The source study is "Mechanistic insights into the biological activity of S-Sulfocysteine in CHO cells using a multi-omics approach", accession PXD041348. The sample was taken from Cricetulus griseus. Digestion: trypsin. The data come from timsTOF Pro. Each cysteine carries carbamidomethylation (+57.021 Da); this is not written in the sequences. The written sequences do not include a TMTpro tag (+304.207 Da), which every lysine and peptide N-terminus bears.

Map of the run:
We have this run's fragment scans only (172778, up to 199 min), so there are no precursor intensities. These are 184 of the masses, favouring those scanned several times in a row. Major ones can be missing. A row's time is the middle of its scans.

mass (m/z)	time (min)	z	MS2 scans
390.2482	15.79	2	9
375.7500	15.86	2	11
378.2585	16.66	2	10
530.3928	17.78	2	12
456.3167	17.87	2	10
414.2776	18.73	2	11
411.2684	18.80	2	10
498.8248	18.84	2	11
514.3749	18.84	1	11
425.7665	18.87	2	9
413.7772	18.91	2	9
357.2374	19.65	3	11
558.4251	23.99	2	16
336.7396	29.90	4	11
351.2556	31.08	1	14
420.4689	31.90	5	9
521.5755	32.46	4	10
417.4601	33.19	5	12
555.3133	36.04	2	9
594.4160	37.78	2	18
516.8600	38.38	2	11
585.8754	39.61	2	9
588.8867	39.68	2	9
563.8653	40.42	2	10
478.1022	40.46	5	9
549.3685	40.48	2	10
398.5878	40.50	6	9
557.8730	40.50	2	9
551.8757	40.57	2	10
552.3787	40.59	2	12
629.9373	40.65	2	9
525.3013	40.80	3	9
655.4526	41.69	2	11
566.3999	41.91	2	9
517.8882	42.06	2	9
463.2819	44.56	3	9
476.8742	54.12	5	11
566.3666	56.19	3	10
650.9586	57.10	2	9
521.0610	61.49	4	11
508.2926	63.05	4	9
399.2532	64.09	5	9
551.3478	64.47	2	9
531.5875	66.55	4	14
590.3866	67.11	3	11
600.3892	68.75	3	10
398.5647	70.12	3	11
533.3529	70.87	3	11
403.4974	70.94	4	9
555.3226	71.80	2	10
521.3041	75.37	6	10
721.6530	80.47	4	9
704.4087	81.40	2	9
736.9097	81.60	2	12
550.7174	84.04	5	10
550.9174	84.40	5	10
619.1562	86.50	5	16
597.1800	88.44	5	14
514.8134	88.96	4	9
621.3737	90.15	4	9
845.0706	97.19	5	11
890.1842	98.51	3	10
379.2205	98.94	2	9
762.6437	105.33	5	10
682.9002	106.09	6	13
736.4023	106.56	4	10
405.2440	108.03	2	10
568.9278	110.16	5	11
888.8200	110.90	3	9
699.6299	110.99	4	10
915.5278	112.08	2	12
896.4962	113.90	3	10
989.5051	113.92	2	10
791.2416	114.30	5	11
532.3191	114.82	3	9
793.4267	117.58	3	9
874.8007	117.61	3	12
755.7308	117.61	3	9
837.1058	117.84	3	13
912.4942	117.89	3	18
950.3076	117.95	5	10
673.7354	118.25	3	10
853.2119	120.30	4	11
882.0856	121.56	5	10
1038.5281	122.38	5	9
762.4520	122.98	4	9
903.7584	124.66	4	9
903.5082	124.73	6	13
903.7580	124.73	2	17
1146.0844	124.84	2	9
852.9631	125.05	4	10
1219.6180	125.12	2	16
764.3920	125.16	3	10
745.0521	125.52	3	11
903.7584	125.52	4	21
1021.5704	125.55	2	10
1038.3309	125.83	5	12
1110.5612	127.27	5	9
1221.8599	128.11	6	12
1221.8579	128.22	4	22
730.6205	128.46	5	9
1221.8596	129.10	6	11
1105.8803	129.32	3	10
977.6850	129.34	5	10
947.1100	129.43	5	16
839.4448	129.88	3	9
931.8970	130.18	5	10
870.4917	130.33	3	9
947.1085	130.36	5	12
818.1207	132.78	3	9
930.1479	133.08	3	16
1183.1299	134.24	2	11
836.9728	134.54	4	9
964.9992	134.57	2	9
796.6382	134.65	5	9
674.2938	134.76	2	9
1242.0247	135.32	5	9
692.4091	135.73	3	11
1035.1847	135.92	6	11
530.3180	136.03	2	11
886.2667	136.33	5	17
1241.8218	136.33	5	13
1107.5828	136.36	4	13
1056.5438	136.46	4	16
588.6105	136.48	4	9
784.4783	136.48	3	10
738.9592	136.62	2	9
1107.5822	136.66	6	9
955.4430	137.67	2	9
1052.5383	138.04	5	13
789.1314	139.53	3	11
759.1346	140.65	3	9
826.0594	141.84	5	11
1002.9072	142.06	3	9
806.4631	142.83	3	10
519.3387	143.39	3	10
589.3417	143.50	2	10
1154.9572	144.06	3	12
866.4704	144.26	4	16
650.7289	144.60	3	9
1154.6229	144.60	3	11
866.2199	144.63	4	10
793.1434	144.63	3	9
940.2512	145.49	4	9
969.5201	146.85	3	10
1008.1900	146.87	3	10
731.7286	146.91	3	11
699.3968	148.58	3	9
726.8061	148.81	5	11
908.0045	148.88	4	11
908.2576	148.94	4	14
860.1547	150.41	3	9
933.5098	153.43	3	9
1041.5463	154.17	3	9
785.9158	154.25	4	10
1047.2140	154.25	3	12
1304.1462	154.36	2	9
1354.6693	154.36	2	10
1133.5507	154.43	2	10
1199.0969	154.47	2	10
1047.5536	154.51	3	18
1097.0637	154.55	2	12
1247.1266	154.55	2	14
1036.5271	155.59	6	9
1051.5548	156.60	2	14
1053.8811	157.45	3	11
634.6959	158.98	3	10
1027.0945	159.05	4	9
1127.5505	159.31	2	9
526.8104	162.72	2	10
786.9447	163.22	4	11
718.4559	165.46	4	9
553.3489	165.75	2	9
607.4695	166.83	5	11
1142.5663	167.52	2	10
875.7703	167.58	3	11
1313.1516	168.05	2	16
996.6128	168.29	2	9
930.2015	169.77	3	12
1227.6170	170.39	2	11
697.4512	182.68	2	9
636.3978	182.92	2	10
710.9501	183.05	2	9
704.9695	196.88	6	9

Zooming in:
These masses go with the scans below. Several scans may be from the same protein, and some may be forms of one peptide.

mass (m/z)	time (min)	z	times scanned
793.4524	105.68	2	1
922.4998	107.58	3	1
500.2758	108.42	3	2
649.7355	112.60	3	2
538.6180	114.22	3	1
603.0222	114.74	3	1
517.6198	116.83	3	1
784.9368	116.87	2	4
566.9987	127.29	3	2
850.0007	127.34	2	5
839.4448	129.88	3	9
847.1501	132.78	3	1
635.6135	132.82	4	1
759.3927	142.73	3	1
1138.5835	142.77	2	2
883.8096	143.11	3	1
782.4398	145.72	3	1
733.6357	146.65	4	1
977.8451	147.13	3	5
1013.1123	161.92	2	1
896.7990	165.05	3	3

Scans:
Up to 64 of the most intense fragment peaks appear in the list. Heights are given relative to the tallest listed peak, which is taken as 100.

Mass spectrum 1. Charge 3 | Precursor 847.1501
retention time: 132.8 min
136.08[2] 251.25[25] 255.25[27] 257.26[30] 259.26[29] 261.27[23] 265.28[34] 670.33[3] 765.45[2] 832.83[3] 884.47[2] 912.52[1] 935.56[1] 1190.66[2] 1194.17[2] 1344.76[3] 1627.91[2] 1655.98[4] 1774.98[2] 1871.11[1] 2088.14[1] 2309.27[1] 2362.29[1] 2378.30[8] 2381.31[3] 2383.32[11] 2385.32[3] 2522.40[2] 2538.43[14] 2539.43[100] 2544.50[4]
Proposed peptides:
1) SYDLTPVDKFWQK [90%]
Peaks accounted for: {"imm. Y": 136.08, "b3": 670.33, "y3": 765.45, "b5": 884.47, "y4": 912.52, "y10^2+": 935.56, "b9": 1627.91, "y8": 1655.98, "b10": 1774.98, "prec": 2539.43}

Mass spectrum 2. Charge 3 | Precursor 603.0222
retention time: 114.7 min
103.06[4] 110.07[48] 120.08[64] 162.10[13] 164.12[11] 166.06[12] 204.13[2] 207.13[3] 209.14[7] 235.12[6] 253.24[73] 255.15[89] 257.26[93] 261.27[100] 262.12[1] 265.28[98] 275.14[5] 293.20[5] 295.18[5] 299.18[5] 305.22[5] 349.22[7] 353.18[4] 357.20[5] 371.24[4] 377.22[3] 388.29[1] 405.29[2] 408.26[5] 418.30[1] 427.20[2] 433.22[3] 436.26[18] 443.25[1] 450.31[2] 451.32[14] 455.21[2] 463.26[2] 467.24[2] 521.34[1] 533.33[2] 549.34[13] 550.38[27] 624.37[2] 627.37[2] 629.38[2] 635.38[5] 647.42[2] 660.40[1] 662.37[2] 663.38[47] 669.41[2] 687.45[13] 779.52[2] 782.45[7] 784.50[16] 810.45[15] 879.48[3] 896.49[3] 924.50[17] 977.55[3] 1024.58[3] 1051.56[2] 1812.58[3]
Proposed peptides:
1) MLNFNVPHVK [99%]
Peaks accounted for: {"imm. H": 110.07, "imm. F": 120.08, "a1": 408.26, "b1": 436.26, "y1": 451.32, "a2": 521.34, "b2": 549.34, "y2": 550.38, "a3": 635.38, "b3": 663.38, "y3": 687.45, "a4": 782.45, "y4": 784.50, "b4": 810.45, "a5": 896.49, "b5": 924.50}

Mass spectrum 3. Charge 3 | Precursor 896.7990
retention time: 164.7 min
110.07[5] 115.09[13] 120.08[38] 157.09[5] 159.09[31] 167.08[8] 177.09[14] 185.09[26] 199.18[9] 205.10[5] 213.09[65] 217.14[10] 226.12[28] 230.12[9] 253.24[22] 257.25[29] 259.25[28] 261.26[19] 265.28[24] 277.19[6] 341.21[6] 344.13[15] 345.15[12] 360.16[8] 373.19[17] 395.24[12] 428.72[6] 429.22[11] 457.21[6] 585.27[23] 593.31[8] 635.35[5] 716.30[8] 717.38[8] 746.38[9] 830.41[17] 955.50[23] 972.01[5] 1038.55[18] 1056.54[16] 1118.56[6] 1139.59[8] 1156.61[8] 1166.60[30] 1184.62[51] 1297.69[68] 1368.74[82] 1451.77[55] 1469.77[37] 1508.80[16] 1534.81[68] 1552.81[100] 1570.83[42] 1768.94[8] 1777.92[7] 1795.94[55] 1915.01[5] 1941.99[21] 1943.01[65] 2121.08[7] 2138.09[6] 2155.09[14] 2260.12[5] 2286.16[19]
Proposed peptides:
1) GHNGWVTQIATTPQFPDMILSA [99%]
Peaks accounted for: {"imm. H": 110.07, "imm. F": 120.08, "imm. W": 159.09, "y2": 177.09, "internal PD-28": 185.09, "internal PD": 213.09, "internal PQ": 226.12, "internal PDM": 344.13, "internal FPD": 360.16, "internal PQF": 373.19, "b5^2+": 428.72, "internal PDMI": 457.21, "internal PQFPD": 585.27, "internal PQFPDM": 716.30, "y7": 746.38, "b6": 955.50, "b15^2+": 972.01, "b7-18": 1038.55, "b7": 1056.54, "y10": 1118.56, "a8": 1156.61, "b8-18": 1166.60, "b8": 1184.62, "b9": 1297.69, "b10": 1368.74, "b11-18": 1451.77, "b11": 1469.77, "b12-18": 1552.81, "b12": 1570.83, "b14-18": 1777.92, "b14": 1795.94, "a15": 1915.01, "b15": 1943.01, "b17-17": 2138.09, "b17": 2155.09, "b18": 2286.16}

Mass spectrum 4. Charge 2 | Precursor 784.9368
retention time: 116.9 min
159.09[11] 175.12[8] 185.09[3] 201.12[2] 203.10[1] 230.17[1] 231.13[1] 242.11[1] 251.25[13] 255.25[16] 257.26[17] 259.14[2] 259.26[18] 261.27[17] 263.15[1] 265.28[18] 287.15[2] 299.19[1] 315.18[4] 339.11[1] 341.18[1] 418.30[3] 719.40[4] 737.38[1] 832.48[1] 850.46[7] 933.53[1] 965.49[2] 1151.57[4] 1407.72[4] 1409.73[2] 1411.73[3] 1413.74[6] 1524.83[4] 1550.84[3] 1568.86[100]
Proposed peptides:
1) LWDLTTGTTTR [99%]
Peaks accounted for: {"imm. W": 159.09, "y1": 175.12, "y2-17": 259.14, "b1": 418.30, "b3": 719.40, "y7": 737.38, "b4": 832.48, "y8": 850.46, "b5": 933.53, "y9": 965.49, "y10": 1151.57, "prec": 1568.86}

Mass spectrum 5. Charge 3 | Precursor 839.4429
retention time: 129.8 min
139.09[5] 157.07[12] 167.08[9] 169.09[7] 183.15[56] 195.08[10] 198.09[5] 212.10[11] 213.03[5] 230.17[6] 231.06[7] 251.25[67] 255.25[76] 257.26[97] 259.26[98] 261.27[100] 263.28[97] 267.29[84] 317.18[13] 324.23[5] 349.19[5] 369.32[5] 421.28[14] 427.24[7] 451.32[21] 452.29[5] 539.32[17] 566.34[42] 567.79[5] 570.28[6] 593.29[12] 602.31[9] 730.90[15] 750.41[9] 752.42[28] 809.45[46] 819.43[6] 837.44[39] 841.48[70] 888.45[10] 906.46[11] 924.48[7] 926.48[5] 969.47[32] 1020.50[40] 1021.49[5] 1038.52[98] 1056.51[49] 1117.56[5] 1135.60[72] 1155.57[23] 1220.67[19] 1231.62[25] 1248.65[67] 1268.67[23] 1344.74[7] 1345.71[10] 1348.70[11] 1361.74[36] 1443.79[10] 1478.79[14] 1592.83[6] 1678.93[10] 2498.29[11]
Proposed peptides:
1) FSPNSSNPIIVSCGWDK [99%]
Peaks accounted for: {"y1": 451.32, "b1": 452.29, "b2": 539.32, "y2": 566.34, "y10-18^2+": 730.90, "b4": 750.41, "y3": 752.42, "y4": 809.45, "b5-18": 819.43, "b5": 837.44, "b6-18": 906.46, "b6": 924.48, "y5": 969.47, "b7-18": 1020.50, "b7-17": 1021.49, "b7": 1038.52, "y6": 1056.51, "b8-18": 1117.56, "y7": 1155.57, "b9-17": 1231.62, "b9": 1248.65, "y8": 1268.67, "b10": 1361.74, "b11-17": 1443.79, "y10": 1478.79, "y11": 1592.83}

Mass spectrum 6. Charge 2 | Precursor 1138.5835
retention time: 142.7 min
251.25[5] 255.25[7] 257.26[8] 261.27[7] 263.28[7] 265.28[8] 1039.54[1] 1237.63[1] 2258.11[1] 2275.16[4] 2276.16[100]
Proposed peptides:
1) NSLFTGDPLGTGQFSFQR [60%]
Peaks accounted for: {"b7": 1039.54, "y11": 1237.63, "prec": 2276.16}

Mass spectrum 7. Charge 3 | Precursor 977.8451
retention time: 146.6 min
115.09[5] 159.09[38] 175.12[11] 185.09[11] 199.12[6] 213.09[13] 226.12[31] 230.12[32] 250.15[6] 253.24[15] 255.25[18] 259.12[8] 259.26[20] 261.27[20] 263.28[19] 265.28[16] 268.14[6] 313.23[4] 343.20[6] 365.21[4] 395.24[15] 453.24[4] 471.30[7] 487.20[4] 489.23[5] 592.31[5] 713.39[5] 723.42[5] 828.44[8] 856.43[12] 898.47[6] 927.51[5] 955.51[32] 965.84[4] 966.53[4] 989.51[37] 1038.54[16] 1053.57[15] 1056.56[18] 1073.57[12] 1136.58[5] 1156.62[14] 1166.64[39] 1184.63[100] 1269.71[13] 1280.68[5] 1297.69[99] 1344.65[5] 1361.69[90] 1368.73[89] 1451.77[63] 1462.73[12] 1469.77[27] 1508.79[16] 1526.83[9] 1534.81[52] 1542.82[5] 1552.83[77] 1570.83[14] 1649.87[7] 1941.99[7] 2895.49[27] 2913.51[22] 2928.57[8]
Against scan 3, the neutral mass is about 243.14 Da heavier. The peaks in common include that scan's b6, b7, b8, b9, b10, b11 and b12. Shifted by that mass: scan 3's y7 to 989.51 (y9 here), y10 to 1361.69 (y12 here).
Proposed peptides:
1) GHNGWVTQIATTPQFPDMILSASR [99%]
Peaks accounted for: {"imm. W": 159.09, "y1": 175.12, "internal PD": 213.09, "internal PQ": 226.12, "b2^2+": 250.15, "internal TQI": 343.20, "a2": 471.30, "a5": 828.44, "b5": 856.43, "b14^2+": 898.47, "a6": 927.51, "b6": 955.51, "y9": 989.51, "y19^2+": 1038.54, "b7": 1056.56, "y10": 1136.58, "a8": 1156.62, "b8": 1184.63, "a9": 1269.71, "b9-17": 1280.68, "b9": 1297.69, "y12-17": 1344.65, "y12": 1361.69, "b10": 1368.73, "b11-18": 1451.77, "y13": 1462.73, "b11": 1469.77, "b12-18": 1552.83, "b12": 1570.83, "b13-18": 1649.87}

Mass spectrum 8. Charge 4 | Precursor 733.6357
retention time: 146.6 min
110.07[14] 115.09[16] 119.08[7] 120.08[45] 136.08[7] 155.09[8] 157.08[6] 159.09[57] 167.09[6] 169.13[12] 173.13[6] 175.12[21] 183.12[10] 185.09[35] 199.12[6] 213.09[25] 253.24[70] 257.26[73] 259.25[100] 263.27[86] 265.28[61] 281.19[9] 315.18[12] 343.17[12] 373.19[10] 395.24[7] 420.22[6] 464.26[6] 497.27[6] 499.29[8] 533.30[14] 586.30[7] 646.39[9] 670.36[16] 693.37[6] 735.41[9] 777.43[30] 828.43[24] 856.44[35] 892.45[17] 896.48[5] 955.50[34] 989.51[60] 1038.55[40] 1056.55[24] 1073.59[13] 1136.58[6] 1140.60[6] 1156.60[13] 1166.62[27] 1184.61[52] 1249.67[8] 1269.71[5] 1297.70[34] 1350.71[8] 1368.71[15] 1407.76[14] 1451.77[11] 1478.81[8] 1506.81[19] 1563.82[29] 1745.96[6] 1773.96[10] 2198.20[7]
The same neutral mass as scan 7, at another charge and at about the same time. Shared peaks include scan 7's b6, b7, b8, b9, y1, y9, y10 and y19^2+.
Proposed peptides:
1) GHNGWVTQIATTPQFPDMILSASR [99%]
Peaks accounted for: {"imm. H": 110.07, "imm. F": 120.08, "imm. W": 159.09, "y1": 175.12, "y3-18": 315.18, "internal GWV": 343.17, "y4": 420.22, "b2": 499.29, "y5": 533.30, "y6": 646.39, "b4": 670.36, "b11^2+": 735.41, "y7": 777.43, "b5": 856.44, "y8": 892.45, "b6": 955.50, "y9": 989.51, "y19^2+": 1038.55, "b7": 1056.55, "y10": 1136.58, "b8-18": 1166.62, "b8": 1184.61, "b9": 1297.70, "b10-18": 1350.71, "b11-18": 1451.77}

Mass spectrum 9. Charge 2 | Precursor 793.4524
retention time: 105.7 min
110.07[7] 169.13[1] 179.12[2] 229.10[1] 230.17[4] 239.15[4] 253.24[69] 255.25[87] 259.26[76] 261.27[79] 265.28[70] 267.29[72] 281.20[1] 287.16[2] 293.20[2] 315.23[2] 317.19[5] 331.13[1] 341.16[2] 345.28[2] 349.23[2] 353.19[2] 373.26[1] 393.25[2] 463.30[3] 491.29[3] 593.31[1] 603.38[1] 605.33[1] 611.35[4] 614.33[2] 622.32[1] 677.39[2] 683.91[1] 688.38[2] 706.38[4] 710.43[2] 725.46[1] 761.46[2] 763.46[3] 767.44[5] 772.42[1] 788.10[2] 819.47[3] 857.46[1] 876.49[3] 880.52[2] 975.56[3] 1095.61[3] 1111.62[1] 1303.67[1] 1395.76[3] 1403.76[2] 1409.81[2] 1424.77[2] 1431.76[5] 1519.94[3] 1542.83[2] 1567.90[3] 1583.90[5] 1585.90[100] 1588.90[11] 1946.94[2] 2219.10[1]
Proposed peptides:
1) WNTLGVCK [85%]
Peaks accounted for: {"a1": 463.30, "b1": 491.29, "b2": 605.33, "y2": 611.35, "b3-18": 688.38, "b3": 706.38, "y3": 710.43, "y4": 767.44, "b4": 819.47, "b5": 876.49, "y5": 880.52, "b6": 975.56, "y7": 1095.61, "prec": 1585.90}

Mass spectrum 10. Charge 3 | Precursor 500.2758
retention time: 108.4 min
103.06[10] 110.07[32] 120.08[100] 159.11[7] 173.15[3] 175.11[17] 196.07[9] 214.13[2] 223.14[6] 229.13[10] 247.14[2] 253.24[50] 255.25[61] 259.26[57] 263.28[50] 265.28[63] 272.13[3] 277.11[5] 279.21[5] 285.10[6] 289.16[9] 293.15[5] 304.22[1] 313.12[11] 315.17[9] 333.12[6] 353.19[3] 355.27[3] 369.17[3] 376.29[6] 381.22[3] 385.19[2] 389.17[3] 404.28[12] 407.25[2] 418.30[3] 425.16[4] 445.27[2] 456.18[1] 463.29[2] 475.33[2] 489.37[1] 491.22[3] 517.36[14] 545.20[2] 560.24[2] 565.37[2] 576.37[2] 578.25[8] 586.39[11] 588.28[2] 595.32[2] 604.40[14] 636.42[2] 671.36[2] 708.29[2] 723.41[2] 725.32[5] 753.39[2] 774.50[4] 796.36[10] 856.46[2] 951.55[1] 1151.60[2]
Proposed peptides:
1) VLSVAFSSDNR [99%]
Peaks accounted for: {"imm. F": 120.08, "y2-17": 272.13, "y2": 289.16, "a1": 376.29, "b1": 404.28, "a2": 489.37, "y4": 491.22, "b2": 517.36, "y5-18": 560.24, "y5": 578.25, "b3-18": 586.39, "b3": 604.40, "y6-17": 708.29, "y6": 725.32, "b5": 774.50, "y7": 796.36}

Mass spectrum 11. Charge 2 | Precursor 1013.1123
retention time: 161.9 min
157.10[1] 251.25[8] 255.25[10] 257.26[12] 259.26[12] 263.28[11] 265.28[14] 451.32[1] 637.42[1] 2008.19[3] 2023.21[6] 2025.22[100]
Proposed peptides:
1) FGQDIISPLLSVK [60%]
Peaks accounted for: {"y1": 451.32, "y3": 637.42, "prec": 2025.22}

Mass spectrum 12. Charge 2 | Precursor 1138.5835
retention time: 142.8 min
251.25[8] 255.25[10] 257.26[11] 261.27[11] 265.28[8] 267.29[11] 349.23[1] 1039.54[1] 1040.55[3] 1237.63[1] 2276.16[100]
Proposed peptides:
1) NSLFTGDPLGTGQFSFQR [60%]
Peaks accounted for: {"b7": 1039.54, "y11": 1237.63, "prec": 2276.16}

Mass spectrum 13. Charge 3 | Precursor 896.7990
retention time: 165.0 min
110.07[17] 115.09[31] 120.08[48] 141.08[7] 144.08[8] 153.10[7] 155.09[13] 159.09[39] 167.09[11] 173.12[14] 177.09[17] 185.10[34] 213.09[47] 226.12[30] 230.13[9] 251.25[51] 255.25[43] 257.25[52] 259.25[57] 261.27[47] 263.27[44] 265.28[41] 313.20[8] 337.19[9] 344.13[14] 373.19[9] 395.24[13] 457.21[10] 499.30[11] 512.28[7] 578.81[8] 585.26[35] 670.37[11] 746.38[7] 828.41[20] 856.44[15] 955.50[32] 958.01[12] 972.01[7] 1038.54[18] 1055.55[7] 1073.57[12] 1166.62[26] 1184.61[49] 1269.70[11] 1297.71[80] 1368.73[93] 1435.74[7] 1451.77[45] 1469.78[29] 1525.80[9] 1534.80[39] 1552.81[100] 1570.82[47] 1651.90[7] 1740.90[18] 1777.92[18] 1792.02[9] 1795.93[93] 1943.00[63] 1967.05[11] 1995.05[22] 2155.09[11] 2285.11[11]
Same precursor as scan 3 and at about the same time. The peaks in common include scan 3's b11, b12, b14, b15, b15^2+, b17, y2 and y7.
Proposed peptides:
1) GHNGWVTQIATTPQFPDMILSA [99%]
Peaks accounted for: {"imm. H": 110.07, "imm. F": 120.08, "imm. W": 159.09, "y2": 177.09, "internal PD": 213.09, "internal PQ": 226.12, "internal PQF": 373.19, "internal PDMI": 457.21, "b2": 499.30, "internal PQFPD": 585.26, "b4": 670.37, "y7": 746.38, "b5": 856.44, "b6": 955.50, "b15^2+": 972.01, "b7-18": 1038.54, "b8-18": 1166.62, "b8": 1184.61, "a9": 1269.70, "b9": 1297.71, "b10": 1368.73, "b11-18": 1451.77, "b11": 1469.78, "b12-18": 1552.81, "b12": 1570.82, "b14-18": 1777.92, "b14": 1795.93, "b15": 1943.00, "b17": 2155.09}

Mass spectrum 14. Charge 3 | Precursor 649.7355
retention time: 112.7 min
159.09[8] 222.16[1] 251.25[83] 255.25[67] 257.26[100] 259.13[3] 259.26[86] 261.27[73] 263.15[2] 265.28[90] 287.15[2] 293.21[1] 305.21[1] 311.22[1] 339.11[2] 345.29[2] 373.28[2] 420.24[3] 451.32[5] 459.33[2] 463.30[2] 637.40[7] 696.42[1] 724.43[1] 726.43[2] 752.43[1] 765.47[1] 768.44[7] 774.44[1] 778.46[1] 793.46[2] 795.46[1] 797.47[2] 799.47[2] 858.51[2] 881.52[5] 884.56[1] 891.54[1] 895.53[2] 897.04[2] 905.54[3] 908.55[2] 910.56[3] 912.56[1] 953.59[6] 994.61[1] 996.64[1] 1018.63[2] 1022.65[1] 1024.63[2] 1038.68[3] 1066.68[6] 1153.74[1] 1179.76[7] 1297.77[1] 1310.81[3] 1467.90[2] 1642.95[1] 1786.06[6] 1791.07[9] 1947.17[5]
Proposed peptides:
1) DKTIIMWK [90%]
Peaks accounted for: {"imm. W": 159.09, "cleaved tag": 305.21, "b1": 420.24, "y1": 451.32, "y2": 637.40, "y3": 768.44, "y4": 881.52, "b3": 953.59, "y5": 994.61, "a4": 1038.68, "b4": 1066.68, "b5": 1179.76, "b6": 1310.81}

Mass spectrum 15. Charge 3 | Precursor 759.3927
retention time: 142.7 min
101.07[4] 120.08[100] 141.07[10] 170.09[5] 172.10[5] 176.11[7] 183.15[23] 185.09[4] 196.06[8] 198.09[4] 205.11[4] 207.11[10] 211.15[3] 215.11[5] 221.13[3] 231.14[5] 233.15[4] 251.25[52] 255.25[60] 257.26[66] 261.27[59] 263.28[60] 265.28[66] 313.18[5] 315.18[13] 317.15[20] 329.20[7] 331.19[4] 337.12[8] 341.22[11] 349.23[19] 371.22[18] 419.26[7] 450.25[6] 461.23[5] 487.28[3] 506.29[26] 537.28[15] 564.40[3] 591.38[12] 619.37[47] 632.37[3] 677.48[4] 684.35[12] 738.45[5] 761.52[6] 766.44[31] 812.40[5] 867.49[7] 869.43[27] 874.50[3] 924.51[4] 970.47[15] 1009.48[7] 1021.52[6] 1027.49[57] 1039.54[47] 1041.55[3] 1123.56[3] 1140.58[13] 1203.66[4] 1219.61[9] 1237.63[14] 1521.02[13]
Proposed peptides:
1) NSLFTGDPLGTGQFSFQR [99%]
Peaks accounted for: {"imm. F": 120.08, "b1": 419.26, "y3": 450.25, "b2": 506.29, "y4": 537.28, "a3": 591.38, "b3": 619.37, "y5": 684.35, "a4": 738.45, "b4": 766.44, "y6": 812.40, "b5": 867.49, "y7": 869.43, "b6": 924.51, "y8": 970.47, "y9-18": 1009.48, "b7-18": 1021.52, "y9": 1027.49, "b7": 1039.54, "y10-17": 1123.56, "y10": 1140.58, "y11-18": 1219.61, "y11": 1237.63}

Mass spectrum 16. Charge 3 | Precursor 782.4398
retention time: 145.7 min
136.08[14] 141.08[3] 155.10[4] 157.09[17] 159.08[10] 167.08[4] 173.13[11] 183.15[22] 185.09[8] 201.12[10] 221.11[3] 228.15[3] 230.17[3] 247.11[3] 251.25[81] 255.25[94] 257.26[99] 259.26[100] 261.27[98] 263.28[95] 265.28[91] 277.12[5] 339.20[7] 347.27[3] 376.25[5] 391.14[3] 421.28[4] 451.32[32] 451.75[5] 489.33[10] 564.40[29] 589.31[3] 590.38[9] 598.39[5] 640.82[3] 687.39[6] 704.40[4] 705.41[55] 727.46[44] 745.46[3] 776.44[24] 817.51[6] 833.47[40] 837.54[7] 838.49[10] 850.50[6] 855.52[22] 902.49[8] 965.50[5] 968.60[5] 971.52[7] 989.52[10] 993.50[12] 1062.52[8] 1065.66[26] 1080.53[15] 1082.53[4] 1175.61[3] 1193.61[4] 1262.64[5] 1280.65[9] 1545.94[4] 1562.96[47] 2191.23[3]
Proposed peptides:
1) ALTDAGCSLSPLQYIK [99%]
Peaks accounted for: {"imm. Y": 136.08, "internal PLQ": 339.20, "b1": 376.25, "y1": 451.32, "b2": 489.33, "y2": 564.40, "b3": 590.38, "b4-18": 687.39, "b4": 705.41, "y3": 727.46, "b5": 776.44, "b6": 833.47, "y4-17": 838.49, "y4": 855.52, "a7": 965.50, "y5": 968.60, "b7": 993.50, "b8-18": 1062.52, "y6": 1065.66, "b8": 1080.53, "b9-18": 1175.61, "b9": 1193.61, "b10-18": 1262.64, "b10": 1280.65}

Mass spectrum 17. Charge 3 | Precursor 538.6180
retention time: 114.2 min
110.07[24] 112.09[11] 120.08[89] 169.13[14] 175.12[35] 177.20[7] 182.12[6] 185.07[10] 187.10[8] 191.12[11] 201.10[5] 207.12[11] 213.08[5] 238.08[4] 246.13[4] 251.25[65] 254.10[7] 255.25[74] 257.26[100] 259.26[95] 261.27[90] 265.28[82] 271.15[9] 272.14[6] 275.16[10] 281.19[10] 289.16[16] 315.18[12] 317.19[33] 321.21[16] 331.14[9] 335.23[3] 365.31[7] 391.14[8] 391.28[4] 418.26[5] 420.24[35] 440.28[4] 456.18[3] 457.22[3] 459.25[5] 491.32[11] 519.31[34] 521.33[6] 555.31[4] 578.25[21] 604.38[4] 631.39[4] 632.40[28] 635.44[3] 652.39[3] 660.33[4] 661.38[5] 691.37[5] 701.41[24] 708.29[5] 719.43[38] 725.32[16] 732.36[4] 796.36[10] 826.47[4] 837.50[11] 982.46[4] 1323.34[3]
Compared with scan 10, the neutral mass is about 115.03 Da heavier. Shared peaks include scan 10's y2, y5, y6 and y7. Moved by the same mass: scan 10's b1 to 519.31 (b2 here), b2 to 632.40 (b3 here), b3 to 719.43 (b4 here).
Proposed peptides:
1) DVLSVAFSSDNR [99%]
Peaks accounted for: {"imm. F": 120.08, "y1": 175.12, "y2-18": 271.15, "y2-17": 272.14, "y2": 289.16, "b1": 420.24, "a2": 491.32, "b2": 519.31, "y5": 578.25, "b3": 632.40, "b4-18": 701.41, "y6-17": 708.29, "b4": 719.43, "y6": 725.32, "y7": 796.36, "y9": 982.46}

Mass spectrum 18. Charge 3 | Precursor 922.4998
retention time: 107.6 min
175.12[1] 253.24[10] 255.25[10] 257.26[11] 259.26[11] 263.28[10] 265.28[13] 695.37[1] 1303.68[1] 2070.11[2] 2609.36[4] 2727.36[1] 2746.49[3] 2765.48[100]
Proposed peptides:
1) MASTPASYGSTTTKPMGLLSR [60%]
Peaks accounted for: {"b4": 695.37, "prec": 2765.48}

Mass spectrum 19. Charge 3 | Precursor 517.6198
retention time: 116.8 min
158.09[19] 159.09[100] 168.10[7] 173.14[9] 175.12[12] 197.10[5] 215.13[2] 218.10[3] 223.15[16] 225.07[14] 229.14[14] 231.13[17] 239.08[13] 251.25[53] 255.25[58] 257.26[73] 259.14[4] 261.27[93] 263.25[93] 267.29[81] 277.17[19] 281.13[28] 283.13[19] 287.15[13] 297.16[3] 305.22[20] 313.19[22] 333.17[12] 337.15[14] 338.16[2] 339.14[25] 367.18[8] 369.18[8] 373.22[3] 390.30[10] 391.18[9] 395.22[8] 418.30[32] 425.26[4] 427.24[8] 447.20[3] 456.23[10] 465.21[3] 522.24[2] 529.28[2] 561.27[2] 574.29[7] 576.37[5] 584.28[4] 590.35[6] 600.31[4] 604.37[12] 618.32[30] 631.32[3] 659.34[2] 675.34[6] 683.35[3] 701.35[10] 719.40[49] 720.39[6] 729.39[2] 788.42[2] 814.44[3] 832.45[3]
Proposed peptides:
1) LWDLTT(-18.01)GTTTR [50%]
2) LWDLTTGT(-18.01)TTR [15%]
3) LWDLTTGTT(-18.01)TR [15%]
4) LWDLTTGTTT(-18.01)R [15%]
Peaks accounted for (first sequence): {"y1-17": 158.09, "imm. W": 159.09, "y1": 175.12, "y2-17": 259.14, "a1": 390.30, "b1": 418.30, "a2": 576.37, "y6-18": 600.31, "b2": 604.37, "y6": 618.32, "y7-18": 701.35, "b3": 719.40, "y8-18": 814.44, "y8": 832.45}

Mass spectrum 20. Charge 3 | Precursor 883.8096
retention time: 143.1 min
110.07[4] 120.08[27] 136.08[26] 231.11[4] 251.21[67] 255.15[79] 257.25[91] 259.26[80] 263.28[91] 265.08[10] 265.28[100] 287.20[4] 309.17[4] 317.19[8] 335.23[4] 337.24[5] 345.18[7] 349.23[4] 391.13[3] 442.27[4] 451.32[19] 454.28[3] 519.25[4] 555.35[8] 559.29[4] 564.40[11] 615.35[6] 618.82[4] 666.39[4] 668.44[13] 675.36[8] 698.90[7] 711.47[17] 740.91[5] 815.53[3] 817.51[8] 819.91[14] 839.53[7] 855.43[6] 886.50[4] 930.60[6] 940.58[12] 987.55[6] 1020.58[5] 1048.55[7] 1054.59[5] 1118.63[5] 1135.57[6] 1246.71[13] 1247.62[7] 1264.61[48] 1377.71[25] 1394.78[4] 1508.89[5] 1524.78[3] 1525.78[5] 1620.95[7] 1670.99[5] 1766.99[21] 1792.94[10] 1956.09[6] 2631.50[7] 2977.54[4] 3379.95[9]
Proposed peptides:
1) HILYGCSELFNATQFIK [99%]
Peaks accounted for: {"imm. H": 110.07, "imm. F": 120.08, "imm. Y": 136.08, "b1": 442.27, "y1": 451.32, "b2": 555.35, "b7-18^2+": 559.29, "y2": 564.40, "b3": 668.44, "y3": 711.47, "b11^2+": 819.91, "y4": 839.53, "b12^2+": 855.43, "y5": 940.58, "b6": 1048.55, "b7": 1135.57, "b8": 1264.61, "b9": 1377.71, "b10": 1524.78, "b10 isotope": 1525.78}

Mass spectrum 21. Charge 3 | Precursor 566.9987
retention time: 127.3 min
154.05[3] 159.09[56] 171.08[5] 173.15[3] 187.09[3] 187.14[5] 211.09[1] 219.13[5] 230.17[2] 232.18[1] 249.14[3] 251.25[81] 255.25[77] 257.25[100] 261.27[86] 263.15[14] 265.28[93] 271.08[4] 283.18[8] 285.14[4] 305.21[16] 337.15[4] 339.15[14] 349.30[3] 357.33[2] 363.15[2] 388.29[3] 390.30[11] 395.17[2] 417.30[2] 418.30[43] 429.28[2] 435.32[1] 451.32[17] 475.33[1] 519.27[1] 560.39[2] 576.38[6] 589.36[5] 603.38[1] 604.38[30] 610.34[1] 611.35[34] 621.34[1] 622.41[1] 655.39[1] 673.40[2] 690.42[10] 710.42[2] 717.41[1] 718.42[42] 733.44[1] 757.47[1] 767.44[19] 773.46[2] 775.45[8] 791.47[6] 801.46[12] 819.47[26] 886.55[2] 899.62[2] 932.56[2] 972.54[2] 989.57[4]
Relative to scan 9, this peptide measures about 113.08 Da heavier. Recurring here: that scan's y2, y3 and y4. Moved by the same mass: that scan's b1 to 604.38 (b2 here), b2 to 718.42 (b3 here), b3 to 819.47 (b4 here), b4 to 932.56 (b5 here), b5 to 989.57 (b6 here).
Proposed peptides:
1) LWNTLGVCK [99%]
Peaks accounted for: {"imm. W": 159.09, "cleaved tag": 305.21, "a1": 390.30, "b1": 418.30, "y1": 451.32, "a2": 576.38, "b2": 604.38, "y2": 611.35, "a3": 690.42, "y3": 710.42, "b3": 718.42, "y4": 767.44, "a4": 791.47, "b4-18": 801.46, "b4": 819.47, "b5": 932.56, "b6-17": 972.54, "b6": 989.57}

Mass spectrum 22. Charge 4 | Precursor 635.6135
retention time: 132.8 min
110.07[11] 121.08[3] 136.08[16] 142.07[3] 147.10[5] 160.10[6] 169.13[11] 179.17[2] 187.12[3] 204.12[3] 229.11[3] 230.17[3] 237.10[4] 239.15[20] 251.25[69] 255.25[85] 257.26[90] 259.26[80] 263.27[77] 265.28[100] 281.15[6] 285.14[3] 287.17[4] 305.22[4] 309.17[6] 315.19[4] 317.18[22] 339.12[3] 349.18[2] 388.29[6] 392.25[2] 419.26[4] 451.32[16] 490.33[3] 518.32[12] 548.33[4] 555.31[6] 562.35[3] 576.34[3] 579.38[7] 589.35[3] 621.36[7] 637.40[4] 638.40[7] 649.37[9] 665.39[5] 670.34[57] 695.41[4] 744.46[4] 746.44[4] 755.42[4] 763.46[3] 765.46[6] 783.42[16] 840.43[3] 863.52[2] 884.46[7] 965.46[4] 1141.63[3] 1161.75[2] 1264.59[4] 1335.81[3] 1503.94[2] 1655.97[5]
The same neutral mass as scan 1, at another charge and at about the same time. Recurring here: that scan's b3, b5, y3 and y8.
Proposed peptides:
1) SYDLTPVDKFWQK [99%]
Peaks accounted for: {"imm. Y": 136.08, "b1": 392.25, "y1": 451.32, "b2": 555.31, "y2-17": 562.35, "y2": 579.38, "b3": 670.34, "a4": 755.42, "y3": 765.46, "b4": 783.42, "b5": 884.46, "y8": 1655.97}

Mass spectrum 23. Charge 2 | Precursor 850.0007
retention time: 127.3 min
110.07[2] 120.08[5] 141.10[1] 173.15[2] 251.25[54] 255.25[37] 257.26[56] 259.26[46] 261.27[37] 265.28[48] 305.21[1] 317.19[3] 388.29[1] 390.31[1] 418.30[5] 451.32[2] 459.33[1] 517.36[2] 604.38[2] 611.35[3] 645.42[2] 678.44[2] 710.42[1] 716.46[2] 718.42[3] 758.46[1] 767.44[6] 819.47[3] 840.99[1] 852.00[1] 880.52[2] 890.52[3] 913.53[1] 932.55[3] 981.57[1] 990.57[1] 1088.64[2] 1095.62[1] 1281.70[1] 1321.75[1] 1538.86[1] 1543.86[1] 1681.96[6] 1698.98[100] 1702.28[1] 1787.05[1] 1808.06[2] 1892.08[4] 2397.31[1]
Same neutral mass as scan 21, at another charge and at about the same time. Shared peaks include that scan's b2, b3, b4, b5, y1, y2, y3 and y4.
Proposed peptides:
1) LWNTLGVCK [90%]
Peaks accounted for: {"cleaved tag": 305.21, "b1": 418.30, "y1": 451.32, "b2": 604.38, "y2": 611.35, "y3": 710.42, "b3": 718.42, "y4": 767.44, "b4": 819.47, "prec-18^2+": 840.99, "y5": 880.52, "b5": 932.55, "y6": 981.57, "b7": 1088.64, "y7": 1095.62, "y8": 1281.70, "prec": 1698.98}

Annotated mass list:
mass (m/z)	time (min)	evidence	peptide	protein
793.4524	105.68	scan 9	WNTLGVCK	Rack1
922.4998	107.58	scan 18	MASTPASYGSTTTKPMGLLSR (uncertain)	Scfd1, if the peptide is right
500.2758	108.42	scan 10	VLSVAFSSDNR	Rack1
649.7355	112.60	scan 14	DKTIIMWK	Rack1
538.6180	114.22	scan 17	DVLSVAFSSDNR	Rack1
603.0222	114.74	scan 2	MLNFNVPHVK	Scfd1
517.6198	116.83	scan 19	LWDLTT(-18.01)GTTTR (site uncertain)	Rack1
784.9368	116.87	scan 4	LWDLTTGTTTR	Rack1
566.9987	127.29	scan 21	LWNTLGVCK	Rack1
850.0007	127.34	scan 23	LWNTLGVCK	Rack1
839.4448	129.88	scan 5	FSPNSSNPIIVSCGWDK	Rack1
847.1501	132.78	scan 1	SYDLTPVDKFWQK	Scfd1
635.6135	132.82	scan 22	SYDLTPVDKFWQK	Scfd1
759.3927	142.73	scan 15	NSLFTGDPLGTGQFSFQR	Scfd1
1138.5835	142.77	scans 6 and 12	NSLFTGDPLGTGQFSFQR (uncertain)	Scfd1, if the peptide is right
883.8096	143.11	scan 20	HILYGCSELFNATQFIK	Scfd1
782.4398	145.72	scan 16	ALTDAGCSLSPLQYIK	Scfd1
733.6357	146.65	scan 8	GHNGWVTQIATTPQFPDMILSASR	Rack1
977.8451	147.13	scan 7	GHNGWVTQIATTPQFPDMILSASR	Rack1
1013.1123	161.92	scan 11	FGQDIISPLLSVK (uncertain)	Scfd1, if the peptide is right
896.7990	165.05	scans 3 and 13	GHNGWVTQIATTPQFPDMILSA	Rack1

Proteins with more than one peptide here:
- Scans 1, 2, 15, 16, 20 and 22: 5 peptides of Sec1 family domain-containing protein 1 (Scfd1, A0A8C2QHG2). These scans cover residues 23-32, 235-252, 313-325, 476-491 and 615-631 of its 639 residues. Scans 6, 11, 12 and 18 may belong here too.
- Scans 3, 4, 5, 7, 8, 9, 10, 13, 14, 17, 19, 21 and 23: 9 peptides of Small ribosomal subunit protein RACK1 (Rack1, A0A8C2MBB0). These scans cover residues 13-44, 89-99, 107-118, 131-139 and 156-172 of its 317 residues.